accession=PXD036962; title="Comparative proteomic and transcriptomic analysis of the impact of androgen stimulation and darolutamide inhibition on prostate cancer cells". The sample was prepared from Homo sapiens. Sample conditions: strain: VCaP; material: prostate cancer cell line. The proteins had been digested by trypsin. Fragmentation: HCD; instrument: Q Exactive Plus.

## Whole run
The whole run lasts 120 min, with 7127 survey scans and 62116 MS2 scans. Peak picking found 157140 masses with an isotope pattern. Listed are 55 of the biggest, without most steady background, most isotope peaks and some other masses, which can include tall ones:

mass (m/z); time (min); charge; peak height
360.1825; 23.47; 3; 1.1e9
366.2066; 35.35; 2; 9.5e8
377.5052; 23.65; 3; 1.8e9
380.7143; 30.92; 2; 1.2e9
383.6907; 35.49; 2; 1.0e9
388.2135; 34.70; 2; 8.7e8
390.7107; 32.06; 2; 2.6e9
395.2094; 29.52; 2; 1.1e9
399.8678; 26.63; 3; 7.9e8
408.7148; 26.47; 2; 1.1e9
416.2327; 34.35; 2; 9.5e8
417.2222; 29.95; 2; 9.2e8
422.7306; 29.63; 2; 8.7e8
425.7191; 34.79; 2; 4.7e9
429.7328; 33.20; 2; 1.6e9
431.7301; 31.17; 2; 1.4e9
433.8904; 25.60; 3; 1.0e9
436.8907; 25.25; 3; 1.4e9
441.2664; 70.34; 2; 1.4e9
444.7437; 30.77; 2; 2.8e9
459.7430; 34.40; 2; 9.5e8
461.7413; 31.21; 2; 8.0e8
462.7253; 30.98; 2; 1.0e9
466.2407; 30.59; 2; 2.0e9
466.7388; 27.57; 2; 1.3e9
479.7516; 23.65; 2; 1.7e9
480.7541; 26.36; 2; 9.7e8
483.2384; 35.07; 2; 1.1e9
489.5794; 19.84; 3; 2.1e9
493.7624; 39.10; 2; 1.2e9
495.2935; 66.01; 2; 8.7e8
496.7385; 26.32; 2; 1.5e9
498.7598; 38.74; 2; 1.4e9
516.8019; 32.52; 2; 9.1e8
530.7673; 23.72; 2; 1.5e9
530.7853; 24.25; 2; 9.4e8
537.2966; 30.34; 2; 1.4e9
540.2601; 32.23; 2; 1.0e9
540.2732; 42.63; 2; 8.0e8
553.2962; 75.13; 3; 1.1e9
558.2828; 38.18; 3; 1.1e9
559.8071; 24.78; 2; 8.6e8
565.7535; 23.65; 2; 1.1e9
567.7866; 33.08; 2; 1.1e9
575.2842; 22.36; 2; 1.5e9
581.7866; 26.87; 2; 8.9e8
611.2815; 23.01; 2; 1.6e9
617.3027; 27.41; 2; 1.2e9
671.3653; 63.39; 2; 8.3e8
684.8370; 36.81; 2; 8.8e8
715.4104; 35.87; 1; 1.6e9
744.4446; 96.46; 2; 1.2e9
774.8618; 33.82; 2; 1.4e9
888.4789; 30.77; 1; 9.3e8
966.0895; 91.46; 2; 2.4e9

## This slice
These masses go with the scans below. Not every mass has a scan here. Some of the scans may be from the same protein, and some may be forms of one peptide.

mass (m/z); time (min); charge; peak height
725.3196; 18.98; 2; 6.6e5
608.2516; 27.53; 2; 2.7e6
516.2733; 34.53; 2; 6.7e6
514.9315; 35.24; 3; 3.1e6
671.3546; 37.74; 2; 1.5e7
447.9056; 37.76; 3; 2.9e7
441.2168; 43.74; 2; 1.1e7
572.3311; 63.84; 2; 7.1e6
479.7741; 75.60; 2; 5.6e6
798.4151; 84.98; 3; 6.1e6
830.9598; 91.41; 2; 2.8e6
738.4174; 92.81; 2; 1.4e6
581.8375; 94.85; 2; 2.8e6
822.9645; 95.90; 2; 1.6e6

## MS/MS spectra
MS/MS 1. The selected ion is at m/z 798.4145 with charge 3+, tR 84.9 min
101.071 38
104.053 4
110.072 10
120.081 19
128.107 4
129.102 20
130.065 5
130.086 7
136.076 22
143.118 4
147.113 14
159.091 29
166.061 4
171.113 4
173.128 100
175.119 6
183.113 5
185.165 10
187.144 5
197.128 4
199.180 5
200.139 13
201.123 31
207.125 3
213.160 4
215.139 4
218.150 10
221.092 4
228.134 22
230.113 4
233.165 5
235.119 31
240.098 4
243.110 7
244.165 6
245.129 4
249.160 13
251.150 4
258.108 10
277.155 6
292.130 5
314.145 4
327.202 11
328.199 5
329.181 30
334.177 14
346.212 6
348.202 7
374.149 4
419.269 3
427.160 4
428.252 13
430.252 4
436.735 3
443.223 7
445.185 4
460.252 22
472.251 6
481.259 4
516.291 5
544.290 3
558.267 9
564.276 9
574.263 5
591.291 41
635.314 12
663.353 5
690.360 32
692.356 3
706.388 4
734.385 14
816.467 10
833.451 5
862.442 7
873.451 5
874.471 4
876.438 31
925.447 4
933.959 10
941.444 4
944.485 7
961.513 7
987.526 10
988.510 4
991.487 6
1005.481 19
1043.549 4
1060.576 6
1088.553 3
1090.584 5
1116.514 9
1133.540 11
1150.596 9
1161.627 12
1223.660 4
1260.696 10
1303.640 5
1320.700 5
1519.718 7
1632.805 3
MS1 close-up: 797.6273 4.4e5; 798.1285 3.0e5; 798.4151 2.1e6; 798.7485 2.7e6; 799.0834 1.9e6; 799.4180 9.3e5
Ion assignments: 147.113 (y1), 218.150 (y2), 346.212 (y3), 460.252 (y4), 591.291 (y5), 690.360 (y6), 876.438 (y7), 1005.481 (y8), 1133.540 (y9), 1303.640 (y11), 1519.718 (y13), 1632.805 (y14), 933.959 (y16^2), 201.123 (b2), 329.181 (b3), 428.252 (b4), 1090.584 (b10), 1161.627 (b11), 1260.696 (b12), 1088.553 (b19^2), 129.102 (y1-18), 130.086 (y1-17), 200.139 (y2-18), 328.199 (y3-18), 443.223 (y4-17), 574.263 (y5-17), 1116.514 (y9-17), 558.267 (y9-18^2), 925.447 (y16-17^2), 183.113 (b2-18), 173.128 (a2), 143.118 (int. AV-28), 171.113 (int. AV), 187.144 (int. IT-28), 197.128 (int. VP), 207.125 (int. PH-28), 215.139 (int. IT), 228.134 (int. VQ), 230.113 (int. QE-28), 235.119 (int. PH), 240.098 (int. QE-18), 243.110 (int. NQ), 251.150 (int. HI), 258.108 (int. QE), 314.145 (int. NQA), 327.202 (int. VQV), 348.202 (int. PHI), 374.149 (int. MNQ), 445.185 (int. MNQA), 564.276 (int. PHITD), 635.314 (int. PHITDA), 101.071 (imm. Q), 104.053 (imm. M), 110.072 (imm. H), 159.091 (imm. W)
Possible peptides: {"TVQVVPHITDAVQEWVMNQAK": 0.99}
Source protein: CTP synthase 2 (CTPS2, Q9NRF8)

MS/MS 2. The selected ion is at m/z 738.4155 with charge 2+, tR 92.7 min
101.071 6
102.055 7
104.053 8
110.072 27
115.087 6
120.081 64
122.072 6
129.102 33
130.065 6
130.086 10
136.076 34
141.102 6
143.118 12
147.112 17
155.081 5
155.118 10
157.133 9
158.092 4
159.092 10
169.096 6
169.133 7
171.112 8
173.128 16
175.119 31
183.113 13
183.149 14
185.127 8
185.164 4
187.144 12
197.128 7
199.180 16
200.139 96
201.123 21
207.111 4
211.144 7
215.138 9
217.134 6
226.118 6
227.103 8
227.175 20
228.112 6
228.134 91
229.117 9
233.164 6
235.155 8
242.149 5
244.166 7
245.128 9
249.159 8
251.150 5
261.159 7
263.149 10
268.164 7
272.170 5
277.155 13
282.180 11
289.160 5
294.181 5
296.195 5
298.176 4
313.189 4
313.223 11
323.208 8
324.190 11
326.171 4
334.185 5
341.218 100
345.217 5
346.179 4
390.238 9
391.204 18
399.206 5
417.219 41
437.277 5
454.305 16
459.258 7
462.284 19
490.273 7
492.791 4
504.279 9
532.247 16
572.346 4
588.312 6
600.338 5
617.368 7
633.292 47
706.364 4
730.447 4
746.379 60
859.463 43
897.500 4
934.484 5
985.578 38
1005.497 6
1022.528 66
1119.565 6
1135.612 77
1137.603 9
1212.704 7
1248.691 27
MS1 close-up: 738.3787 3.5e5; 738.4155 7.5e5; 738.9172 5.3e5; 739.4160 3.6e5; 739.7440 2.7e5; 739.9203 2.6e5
Ion assignments: 175.119 (y1), 289.160 (y2), 417.219 (y3), 532.247 (y4), 633.292 (y5), 746.379 (y6), 859.463 (y7), 1022.528 (y8), 1135.612 (y9), 1248.691 (y10), 228.134 (b2), 341.218 (b3), 454.305 (b4), 617.368 (b5), 730.447 (b6), 158.092 (y1-17), 1005.497 (y8-17), 323.208 (b3-18), 324.190 (b3-17), 437.277 (b4-17), 600.338 (b5-17), 200.139 (a2), 313.223 (a3), 187.144 (int. LT-28), 197.128 (int. LT-18), 199.180 (int. LI-28), 215.138 (int. LT), 227.175 (int. LI), 249.159 (int. LY-28), 277.155 (int. LY), 390.238 (int. ILY), 101.071 (imm. Q), 136.076 (imm. Y)
Possible peptides: {"NLILYLLTDQNR": 0.99}
Source protein: PAN2-PAN3 deadenylation complex subunit PAN3 (PAN3, Q58A45)

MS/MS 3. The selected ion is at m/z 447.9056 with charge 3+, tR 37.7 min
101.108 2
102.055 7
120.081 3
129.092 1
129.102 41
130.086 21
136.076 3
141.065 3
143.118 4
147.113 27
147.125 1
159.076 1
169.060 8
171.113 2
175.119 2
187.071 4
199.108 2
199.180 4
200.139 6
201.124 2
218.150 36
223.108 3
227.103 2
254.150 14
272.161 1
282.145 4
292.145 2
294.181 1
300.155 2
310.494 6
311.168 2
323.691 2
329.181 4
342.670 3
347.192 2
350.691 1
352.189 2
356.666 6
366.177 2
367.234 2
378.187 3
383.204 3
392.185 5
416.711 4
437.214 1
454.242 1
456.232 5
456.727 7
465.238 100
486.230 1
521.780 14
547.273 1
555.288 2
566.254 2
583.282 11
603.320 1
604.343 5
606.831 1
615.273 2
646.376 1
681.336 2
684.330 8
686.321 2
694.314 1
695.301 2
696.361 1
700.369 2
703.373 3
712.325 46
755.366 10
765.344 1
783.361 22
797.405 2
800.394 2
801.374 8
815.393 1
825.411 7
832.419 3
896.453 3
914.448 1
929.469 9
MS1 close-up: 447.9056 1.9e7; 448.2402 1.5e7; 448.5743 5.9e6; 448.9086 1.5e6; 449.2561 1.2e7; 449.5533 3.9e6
Ion assignments: 147.113 (y1), 218.150 (y2), 347.192 (y3), 547.273 (y5), 703.373 (y6), 352.189 (y6^2), 832.419 (y7), 416.711 (y7^2), 929.469 (y8), 465.238 (y8^2), 521.780 (y9^2), 606.831 (y11^2), 187.071 (b2), 300.155 (b3), 129.102 (y1-18), 130.086 (y1-17), 200.139 (y2-18), 201.124 (y2-17), 329.181 (y3-18), 815.393 (y7-17), 456.232 (y8-18^2), 456.727 (y8-17^2), 169.060 (b2-18), 282.145 (b3-18), 102.055 (a1), 159.076 (a2), 272.161 (a3), 143.118 (int. GI-28), 171.113 (int. GI), 199.108 (int. PE-28), 227.103 (int. PE), 383.204 (int. PER), 454.242 (int. PERA), 486.230 (int. ERAE), 583.282 (int. PERAE), 712.325 (int. PERAEE), 101.108 (imm. K)
Possible peptides: {"EGILPERAEEAK": 0.99}
Source protein: Alpha-endosulfine (ENSA, O43768)

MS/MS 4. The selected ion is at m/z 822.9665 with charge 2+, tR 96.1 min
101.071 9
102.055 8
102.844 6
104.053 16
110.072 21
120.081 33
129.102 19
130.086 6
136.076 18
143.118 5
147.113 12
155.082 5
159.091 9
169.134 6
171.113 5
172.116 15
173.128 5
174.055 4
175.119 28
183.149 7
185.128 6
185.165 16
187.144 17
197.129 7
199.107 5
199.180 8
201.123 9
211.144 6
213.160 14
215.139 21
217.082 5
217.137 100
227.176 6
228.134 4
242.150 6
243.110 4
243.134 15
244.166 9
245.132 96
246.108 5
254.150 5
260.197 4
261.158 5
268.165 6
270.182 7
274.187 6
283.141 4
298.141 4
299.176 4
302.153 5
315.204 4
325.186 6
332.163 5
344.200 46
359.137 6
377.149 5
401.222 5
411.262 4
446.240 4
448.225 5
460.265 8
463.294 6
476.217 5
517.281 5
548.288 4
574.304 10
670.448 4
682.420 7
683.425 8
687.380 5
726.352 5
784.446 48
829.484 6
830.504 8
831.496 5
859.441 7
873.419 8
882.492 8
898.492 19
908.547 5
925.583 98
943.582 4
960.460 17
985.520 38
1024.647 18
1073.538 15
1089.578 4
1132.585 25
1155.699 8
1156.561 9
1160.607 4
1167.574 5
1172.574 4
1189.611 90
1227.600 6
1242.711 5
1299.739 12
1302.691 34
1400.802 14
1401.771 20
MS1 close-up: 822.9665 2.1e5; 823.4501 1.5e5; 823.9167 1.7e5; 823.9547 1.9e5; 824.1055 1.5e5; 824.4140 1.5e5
Ion assignments: 175.119 (y1), 925.583 (y8), 463.294 (y8^2), 1024.647 (y9), 1155.699 (y10), 1242.711 (y11), 1299.739 (y12), 1400.802 (y13), 245.132 (b2), 908.547 (y8-17), 217.137 (a2), 246.108 (int. TGS), 377.149 (int. TGSM), 101.071 (imm. Q), 104.053 (imm. M)
Possible peptides: {"MITGSMVPLLQVISR": 0.99}
Source protein: Ubiquitin-protein ligase E3C (UBE3C, Q15386)
Probably mixed in: MIVLGFSNPINWVR, charge 2, m/z 823.45; its peaks: 274.187 (y2), 344.200 (b3), 460.265 (y3), 784.446 (y6), 898.492 (y7), 985.520 (y8), 1132.585 (y9), 1189.611 (y10), 1302.691 (y11), 1401.771 (y12)

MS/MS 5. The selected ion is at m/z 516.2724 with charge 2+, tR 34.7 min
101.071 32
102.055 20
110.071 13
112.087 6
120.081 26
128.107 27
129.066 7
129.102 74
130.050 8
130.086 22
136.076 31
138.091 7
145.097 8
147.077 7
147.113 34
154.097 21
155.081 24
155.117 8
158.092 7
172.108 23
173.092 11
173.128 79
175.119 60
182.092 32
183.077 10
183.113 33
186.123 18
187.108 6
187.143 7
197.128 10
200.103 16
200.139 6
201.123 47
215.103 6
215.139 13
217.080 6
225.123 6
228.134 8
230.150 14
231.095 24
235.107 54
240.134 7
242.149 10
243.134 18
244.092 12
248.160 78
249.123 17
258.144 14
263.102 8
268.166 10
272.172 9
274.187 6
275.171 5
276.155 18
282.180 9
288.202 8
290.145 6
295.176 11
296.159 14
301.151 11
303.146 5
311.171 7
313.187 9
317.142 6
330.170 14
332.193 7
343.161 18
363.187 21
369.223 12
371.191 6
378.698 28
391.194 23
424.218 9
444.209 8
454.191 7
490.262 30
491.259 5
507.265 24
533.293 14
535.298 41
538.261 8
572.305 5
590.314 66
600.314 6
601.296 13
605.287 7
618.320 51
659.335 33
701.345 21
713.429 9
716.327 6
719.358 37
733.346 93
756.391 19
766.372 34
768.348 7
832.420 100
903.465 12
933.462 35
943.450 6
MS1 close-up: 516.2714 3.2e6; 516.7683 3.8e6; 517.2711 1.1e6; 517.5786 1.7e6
Ion assignments: 147.113 (y1), 248.160 (y2), 363.187 (y3), 533.293 (y5), 590.314 (y6), 719.358 (y7), 200.103 (b2), 313.187 (b3), 129.102 (y1-18), 130.086 (y1-17), 230.150 (y2-18), 258.144 (y5-18^2), 572.305 (y6-18), 701.345 (y7-18), 182.092 (b2-18), 183.077 (b2-17), 295.176 (b3-18), 296.159 (b3-17), 424.218 (b4-18), 538.261 (b6-18), 766.372 (b8-18), 101.071 (a1), 172.108 (a2), 507.265 (precursor-18^2), 228.134 (int. GGL), 244.092 (int. EGG), 343.161 (int. GGLD), 371.191 (int. ALEG), 102.055 (imm. E)
Possible peptides: {"QALEGGLDTK": 0.99}
Source protein: Ski oncogene (SKI, P12755)

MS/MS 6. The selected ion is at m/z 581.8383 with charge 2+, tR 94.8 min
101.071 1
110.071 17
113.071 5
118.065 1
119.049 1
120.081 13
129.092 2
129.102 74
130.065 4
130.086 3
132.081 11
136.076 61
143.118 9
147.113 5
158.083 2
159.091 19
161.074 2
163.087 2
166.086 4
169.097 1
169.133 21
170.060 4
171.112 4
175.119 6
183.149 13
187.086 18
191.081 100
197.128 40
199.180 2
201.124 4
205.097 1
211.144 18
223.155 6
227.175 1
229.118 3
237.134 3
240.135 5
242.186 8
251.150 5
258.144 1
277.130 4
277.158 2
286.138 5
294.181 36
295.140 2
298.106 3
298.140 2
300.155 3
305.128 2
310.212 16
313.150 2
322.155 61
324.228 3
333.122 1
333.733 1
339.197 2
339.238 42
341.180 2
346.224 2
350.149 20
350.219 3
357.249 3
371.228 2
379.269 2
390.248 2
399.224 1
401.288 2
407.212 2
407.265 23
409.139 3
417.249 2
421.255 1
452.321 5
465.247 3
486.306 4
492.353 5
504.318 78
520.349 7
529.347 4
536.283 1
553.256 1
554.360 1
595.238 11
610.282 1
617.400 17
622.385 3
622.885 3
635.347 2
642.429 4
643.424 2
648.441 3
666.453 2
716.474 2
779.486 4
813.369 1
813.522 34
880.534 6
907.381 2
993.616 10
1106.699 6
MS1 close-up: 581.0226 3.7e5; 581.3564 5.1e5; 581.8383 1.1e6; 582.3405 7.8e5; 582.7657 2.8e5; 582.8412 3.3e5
Ion assignments: 166.086 (y1), 294.181 (y2), 407.265 (y3), 504.318 (y4), 617.400 (y5), 716.474 (y6), 813.522 (y7), 350.149 (b2), 277.158 (y2-17), 486.306 (y4-18), 322.155 (a2), 310.212 (int. PVI), 324.228 (int. IPL), 339.238 (int. PLK), 452.321 (int. IPLK), 520.349 (int. PVIPL), 648.441 (int. PVIPLK), 120.081 (imm. F), 136.076 (imm. Y), 159.091 (imm. W)
Possible peptides: {"YWPVIPLKF": 0.99}
Source protein: Gem-associated protein 8 (GEMIN8, Q9NWZ8)
Probably mixed in: VADLVHILTHLQLLR, charge 3, m/z 581.02; its peaks: 171.112 (b2), 175.119 (y1), 286.138 (b3), 399.224 (b4), 401.288 (y3), 529.347 (y4), 635.347 (b6), 642.429 (y5), 779.486 (y6), 880.534 (y7), 993.616 (y8), 1106.699 (y9)

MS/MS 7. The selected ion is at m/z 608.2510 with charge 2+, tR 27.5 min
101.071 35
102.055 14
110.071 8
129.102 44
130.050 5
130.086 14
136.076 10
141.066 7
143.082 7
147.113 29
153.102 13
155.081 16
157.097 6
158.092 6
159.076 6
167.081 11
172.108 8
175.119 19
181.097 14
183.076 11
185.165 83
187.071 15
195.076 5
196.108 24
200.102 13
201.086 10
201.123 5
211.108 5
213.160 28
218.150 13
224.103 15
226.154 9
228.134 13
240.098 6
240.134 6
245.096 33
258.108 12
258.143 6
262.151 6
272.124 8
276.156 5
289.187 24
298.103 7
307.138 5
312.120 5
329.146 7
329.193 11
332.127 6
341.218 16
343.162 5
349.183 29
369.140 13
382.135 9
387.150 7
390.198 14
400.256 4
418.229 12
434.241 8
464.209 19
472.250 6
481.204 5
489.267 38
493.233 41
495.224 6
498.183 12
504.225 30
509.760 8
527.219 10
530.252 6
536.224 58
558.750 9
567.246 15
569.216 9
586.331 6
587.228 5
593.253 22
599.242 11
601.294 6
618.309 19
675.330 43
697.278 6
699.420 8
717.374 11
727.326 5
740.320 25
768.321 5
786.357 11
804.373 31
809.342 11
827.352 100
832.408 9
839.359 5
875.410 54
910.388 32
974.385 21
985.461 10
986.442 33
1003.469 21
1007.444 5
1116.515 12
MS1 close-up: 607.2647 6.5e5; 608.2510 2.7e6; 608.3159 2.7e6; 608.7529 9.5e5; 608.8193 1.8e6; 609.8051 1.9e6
Ion assignments: 175.119 (y1), 262.151 (y2), 349.183 (y3), 464.209 (y4), 593.253 (y5), 740.320 (y6), 827.352 (y7), 974.385 (y8), 536.224 (y9^2), 158.092 (y1-17), 809.342 (y7-18), 910.388 (y8-64), 1007.444 (y9-64), 504.225 (y9-64^2), 527.219 (y9-18^2), 224.103 (b3-18), 599.242 (precursor-18^2), 332.127 (int. SPM[+15.9949]), 102.055 (imm. E)
Possible peptides: {"GSPM[+15.9949]SFEDSSR": 0.99}
Source protein: Ubiquitin-protein ligase E3C (UBE3C, Q15386)
Probably mixed in: IVQAEGEAEAAK, charge 2, m/z 608.31; its peaks: 147.113 (y1), 213.160 (b2), 218.150 (y2), 289.187 (y3), 341.218 (b3), 418.229 (y4), 489.267 (y5), 618.309 (y6), 675.330 (y7), 804.373 (y8), 875.410 (y9), 1003.469 (y10)

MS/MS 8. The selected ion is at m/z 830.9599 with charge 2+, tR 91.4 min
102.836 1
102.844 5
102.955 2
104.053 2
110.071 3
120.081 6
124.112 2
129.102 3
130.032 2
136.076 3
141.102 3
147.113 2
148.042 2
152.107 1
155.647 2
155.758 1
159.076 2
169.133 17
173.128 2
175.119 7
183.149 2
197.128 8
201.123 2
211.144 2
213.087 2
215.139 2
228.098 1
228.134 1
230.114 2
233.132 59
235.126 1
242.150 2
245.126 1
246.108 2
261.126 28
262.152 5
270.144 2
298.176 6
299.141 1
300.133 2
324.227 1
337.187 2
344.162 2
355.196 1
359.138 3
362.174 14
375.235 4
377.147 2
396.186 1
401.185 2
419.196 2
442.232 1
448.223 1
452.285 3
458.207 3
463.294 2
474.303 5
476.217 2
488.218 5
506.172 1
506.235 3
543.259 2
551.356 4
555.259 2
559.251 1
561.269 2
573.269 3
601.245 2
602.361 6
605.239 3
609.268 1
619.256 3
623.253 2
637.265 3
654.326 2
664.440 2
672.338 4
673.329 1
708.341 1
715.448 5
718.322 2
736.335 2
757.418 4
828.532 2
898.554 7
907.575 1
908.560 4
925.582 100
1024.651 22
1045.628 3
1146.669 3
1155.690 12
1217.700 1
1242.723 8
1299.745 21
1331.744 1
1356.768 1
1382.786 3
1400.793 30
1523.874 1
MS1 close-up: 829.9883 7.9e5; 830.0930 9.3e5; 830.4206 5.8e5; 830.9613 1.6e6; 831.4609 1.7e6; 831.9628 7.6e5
Relative to scan 4, this peptide measures about 15.99 Da heavier. Recurring here: that scan's y1, y8, y8^2, y9, y10, y11, y12 and y13. Moved by the same mass: that scan's b2 to 261.126.
Ion assignments: 175.119 (y1), 262.152 (y2), 375.235 (y3), 474.303 (y4), 602.361 (y5), 715.448 (y6), 828.532 (y7), 925.582 (y8), 463.294 (y8^2), 1024.651 (y9), 1155.690 (y10), 1242.723 (y11), 1299.745 (y12), 1400.793 (y13), 261.126 (b2), 362.174 (b3), 419.196 (b4), 637.265 (b6), 736.335 (b7), 245.126 (y2-17), 907.575 (y8-18), 908.560 (y8-17), 1382.786 (y13-18), 197.128 (b2-64), 298.176 (b3-64), 344.162 (b3-18), 355.196 (b4-64), 401.185 (b4-18), 442.232 (b5-64), 488.218 (b5-18), 573.269 (b6-64), 619.256 (b6-18), 672.338 (b7-64), 718.322 (b7-18), 233.132 (a2), 708.341 (a7), 159.076 (int. TG), 173.128 (int. IS-28), 183.149 (int. PL-28), 201.123 (int. IS), 211.144 (int. PL), 215.139 (int. IT), 228.098 (int. TGS-18), 228.134 (int. QV), 242.150 (int. LQ), 246.108 (int. TGS), 324.227 (int. PLL), 377.147 (int. TGSM), 452.285 (int. PLLQ), 551.356 (int. PLLQV), 664.440 (int. PLLQVI), 104.053 (imm. M)
Possible peptides: {"M[+15.9949]ITGSMVPLLQVISR": 0.99}
Source protein: Ubiquitin-protein ligase E3C (UBE3C, Q15386)

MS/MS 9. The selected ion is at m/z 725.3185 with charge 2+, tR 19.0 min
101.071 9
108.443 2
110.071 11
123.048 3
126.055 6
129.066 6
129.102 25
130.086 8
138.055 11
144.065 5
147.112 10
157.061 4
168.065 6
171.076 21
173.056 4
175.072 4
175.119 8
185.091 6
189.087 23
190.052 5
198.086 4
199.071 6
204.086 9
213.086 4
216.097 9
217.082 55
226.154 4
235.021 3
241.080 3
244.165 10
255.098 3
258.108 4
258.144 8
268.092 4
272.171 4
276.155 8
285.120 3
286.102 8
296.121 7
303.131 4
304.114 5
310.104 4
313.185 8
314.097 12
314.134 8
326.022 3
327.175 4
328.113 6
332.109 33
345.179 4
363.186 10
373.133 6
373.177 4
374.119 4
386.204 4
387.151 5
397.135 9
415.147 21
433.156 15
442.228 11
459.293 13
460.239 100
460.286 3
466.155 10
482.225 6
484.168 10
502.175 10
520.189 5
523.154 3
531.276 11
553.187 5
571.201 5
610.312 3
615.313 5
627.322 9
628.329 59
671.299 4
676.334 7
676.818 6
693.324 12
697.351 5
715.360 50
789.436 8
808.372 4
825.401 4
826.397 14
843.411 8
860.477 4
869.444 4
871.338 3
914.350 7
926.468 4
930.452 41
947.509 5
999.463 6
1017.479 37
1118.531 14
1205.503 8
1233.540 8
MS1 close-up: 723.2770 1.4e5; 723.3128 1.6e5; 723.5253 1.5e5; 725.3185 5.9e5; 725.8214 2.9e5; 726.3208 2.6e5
Ion assignments: 147.112 (y1), 276.155 (y2), 363.186 (y3), 460.239 (y4), 531.276 (y5), 628.329 (y6), 715.360 (y7), 843.411 (y8), 930.452 (y9), 1017.479 (y10), 1118.531 (y11), 217.082 (b2), 332.109 (b3), 433.156 (b4), 520.189 (b5), 129.102 (y1-18), 130.086 (y1-17), 258.144 (y2-18), 345.179 (y3-18), 442.228 (y4-18), 610.312 (y6-18), 697.351 (y7-18), 825.401 (y8-18), 826.397 (y8-17), 999.463 (y10-18), 199.071 (b2-18), 314.097 (b3-18), 415.147 (b4-18), 502.175 (b5-18), 189.087 (a2), 304.114 (a3), 157.061 (int. SS-18), 175.072 (int. SS), 185.091 (int. SP), 198.086 (int. SQ-18), 216.097 (int. SQ), 285.120 (int. SSQ-18), 296.121 (int. PSE-18), 303.131 (int. SSQ), 314.134 (int. PSE), 482.225 (int. PAPSE), 101.071 (imm. Q)
Possible peptides: {"TDDTSSQSPAPSEK": 0.99}
Source protein: Ski oncogene (SKI, P12755)

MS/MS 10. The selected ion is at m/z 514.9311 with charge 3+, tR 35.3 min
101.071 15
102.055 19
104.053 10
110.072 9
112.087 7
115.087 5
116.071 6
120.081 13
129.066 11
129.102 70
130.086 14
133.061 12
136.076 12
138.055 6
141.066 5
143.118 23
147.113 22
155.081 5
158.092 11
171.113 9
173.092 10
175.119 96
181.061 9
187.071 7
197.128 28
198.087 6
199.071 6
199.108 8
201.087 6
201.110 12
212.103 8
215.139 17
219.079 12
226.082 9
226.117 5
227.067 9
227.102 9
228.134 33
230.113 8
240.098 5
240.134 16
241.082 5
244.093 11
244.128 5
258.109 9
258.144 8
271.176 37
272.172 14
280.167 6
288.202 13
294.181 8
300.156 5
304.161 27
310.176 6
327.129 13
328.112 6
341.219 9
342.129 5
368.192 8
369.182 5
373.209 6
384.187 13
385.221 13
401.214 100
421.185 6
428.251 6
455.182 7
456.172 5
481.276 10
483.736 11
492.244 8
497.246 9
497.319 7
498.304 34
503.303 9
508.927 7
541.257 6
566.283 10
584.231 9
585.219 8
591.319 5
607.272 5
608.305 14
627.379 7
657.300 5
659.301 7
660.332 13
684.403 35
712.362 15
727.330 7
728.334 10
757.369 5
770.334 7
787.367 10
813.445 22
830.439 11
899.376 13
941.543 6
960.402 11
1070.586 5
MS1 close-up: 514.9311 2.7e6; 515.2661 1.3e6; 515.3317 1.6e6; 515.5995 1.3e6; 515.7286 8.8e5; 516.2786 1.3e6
Ion assignments: 175.119 (y1), 304.161 (y2), 401.214 (y3), 201.110 (y3^2), 627.379 (y5), 684.403 (y6), 813.445 (y7), 941.543 (y8), 1070.586 (y9), 244.093 (b2), 158.092 (y1-17), 384.187 (y3-17), 226.082 (b2-18), 227.067 (b2-17), 327.129 (b3-18), 328.112 (b3-17), 456.172 (b4-17), 584.231 (b5-18), 585.219 (b5-17), 421.185 (b7-18^2), 899.376 (b8-17), 101.071 (a1), 508.927 (precursor-18^3), 300.156 (int. EGI), 428.251 (int. KEGI), 102.055 (imm. E), 112.087 (imm. R-17)
Possible peptides: {"QDTQEKEGILPER": 0.99}
Source protein: Alpha-endosulfine (ENSA, O43768)

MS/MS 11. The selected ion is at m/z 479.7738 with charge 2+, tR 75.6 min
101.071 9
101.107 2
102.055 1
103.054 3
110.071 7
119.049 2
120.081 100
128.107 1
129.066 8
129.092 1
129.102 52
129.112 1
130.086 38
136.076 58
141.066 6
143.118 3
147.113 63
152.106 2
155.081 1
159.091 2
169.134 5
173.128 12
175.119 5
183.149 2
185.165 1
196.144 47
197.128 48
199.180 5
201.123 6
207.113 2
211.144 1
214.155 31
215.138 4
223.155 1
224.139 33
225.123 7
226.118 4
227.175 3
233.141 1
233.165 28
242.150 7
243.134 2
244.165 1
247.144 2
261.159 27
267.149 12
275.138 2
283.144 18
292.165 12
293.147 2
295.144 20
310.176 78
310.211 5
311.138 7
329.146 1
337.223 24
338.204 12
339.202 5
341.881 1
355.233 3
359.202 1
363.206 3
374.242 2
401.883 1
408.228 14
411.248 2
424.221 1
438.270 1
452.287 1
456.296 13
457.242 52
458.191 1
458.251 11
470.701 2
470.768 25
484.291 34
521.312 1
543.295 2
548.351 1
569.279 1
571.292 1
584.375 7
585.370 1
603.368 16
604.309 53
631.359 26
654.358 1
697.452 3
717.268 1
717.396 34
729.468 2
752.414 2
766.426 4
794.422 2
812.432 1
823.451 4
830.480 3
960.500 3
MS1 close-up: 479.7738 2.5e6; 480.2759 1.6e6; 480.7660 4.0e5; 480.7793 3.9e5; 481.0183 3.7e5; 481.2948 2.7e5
Ion assignments: 147.113 (y1), 310.176 (y2), 457.242 (y3), 604.309 (y4), 717.396 (y5), 359.202 (y5^2), 830.480 (y6), 242.150 (b2), 355.233 (b3), 812.432 (b6), 129.102 (y1-18), 130.086 (y1-17), 292.165 (y2-18), 293.147 (y2-17), 224.139 (b2-18), 225.123 (b2-17), 337.223 (b3-18), 338.204 (b3-17), 484.291 (b4-18), 631.359 (b5-18), 794.422 (b6-18), 101.071 (a1), 214.155 (a2), 470.768 (precursor-18^2), 199.180 (int. LL-28), 227.175 (int. LL), 233.165 (int. LF-28), 261.159 (int. LF), 267.149 (int. FF-28), 283.144 (int. FY-28), 295.144 (int. FF), 311.138 (int. FY), 374.242 (int. LLF), 408.228 (int. LFF), 521.312 (int. LLFF), 571.292 (int. LFFY), 101.107 (imm. K), 120.081 (imm. F), 136.076 (imm. Y)
Possible peptides: {"QLLFFYK": 0.99}
Source protein: Ubiquitin-protein ligase E3C (UBE3C, Q15386)

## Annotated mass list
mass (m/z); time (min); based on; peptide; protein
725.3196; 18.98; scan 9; TDDTSSQSPAPSEK; SKI
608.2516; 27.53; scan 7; GSPM[+15.9949]SFEDSSR; UBE3C
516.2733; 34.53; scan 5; QALEGGLDTK; SKI
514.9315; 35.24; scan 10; QDTQEKEGILPER; ENSA
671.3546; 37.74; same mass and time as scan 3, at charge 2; EGILPERAEEAK; ENSA
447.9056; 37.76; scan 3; EGILPERAEEAK; ENSA
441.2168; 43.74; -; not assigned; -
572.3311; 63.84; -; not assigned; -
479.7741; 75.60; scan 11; QLLFFYK; UBE3C
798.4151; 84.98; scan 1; TVQVVPHITDAVQEWVMNQAK; CTPS2
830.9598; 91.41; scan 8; M[+15.9949]ITGSMVPLLQVISR; UBE3C
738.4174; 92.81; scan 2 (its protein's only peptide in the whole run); NLILYLLTDQNR; PAN3 (rests on one peptide)
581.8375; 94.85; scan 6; YWPVIPLKF; GEMIN8
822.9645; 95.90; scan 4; MITGSMVPLLQVISR; UBE3C

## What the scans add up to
- Scans 3 and 10: 2 peptides of Alpha-endosulfine (ENSA, O43768). These scans cover residues 19-36 of its 121 residues.
- Scans 4, 7, 8 and 11: 3 peptides of Ubiquitin-protein ligase E3C (UBE3C, Q15386). These scans cover residues 100-106 and 470-495 of its 1083 residues.
- Scans 5 and 9: 2 peptides of Ski oncogene (SKI, P12755). These scans cover residues 336-349 and 547-556 of its 728 residues.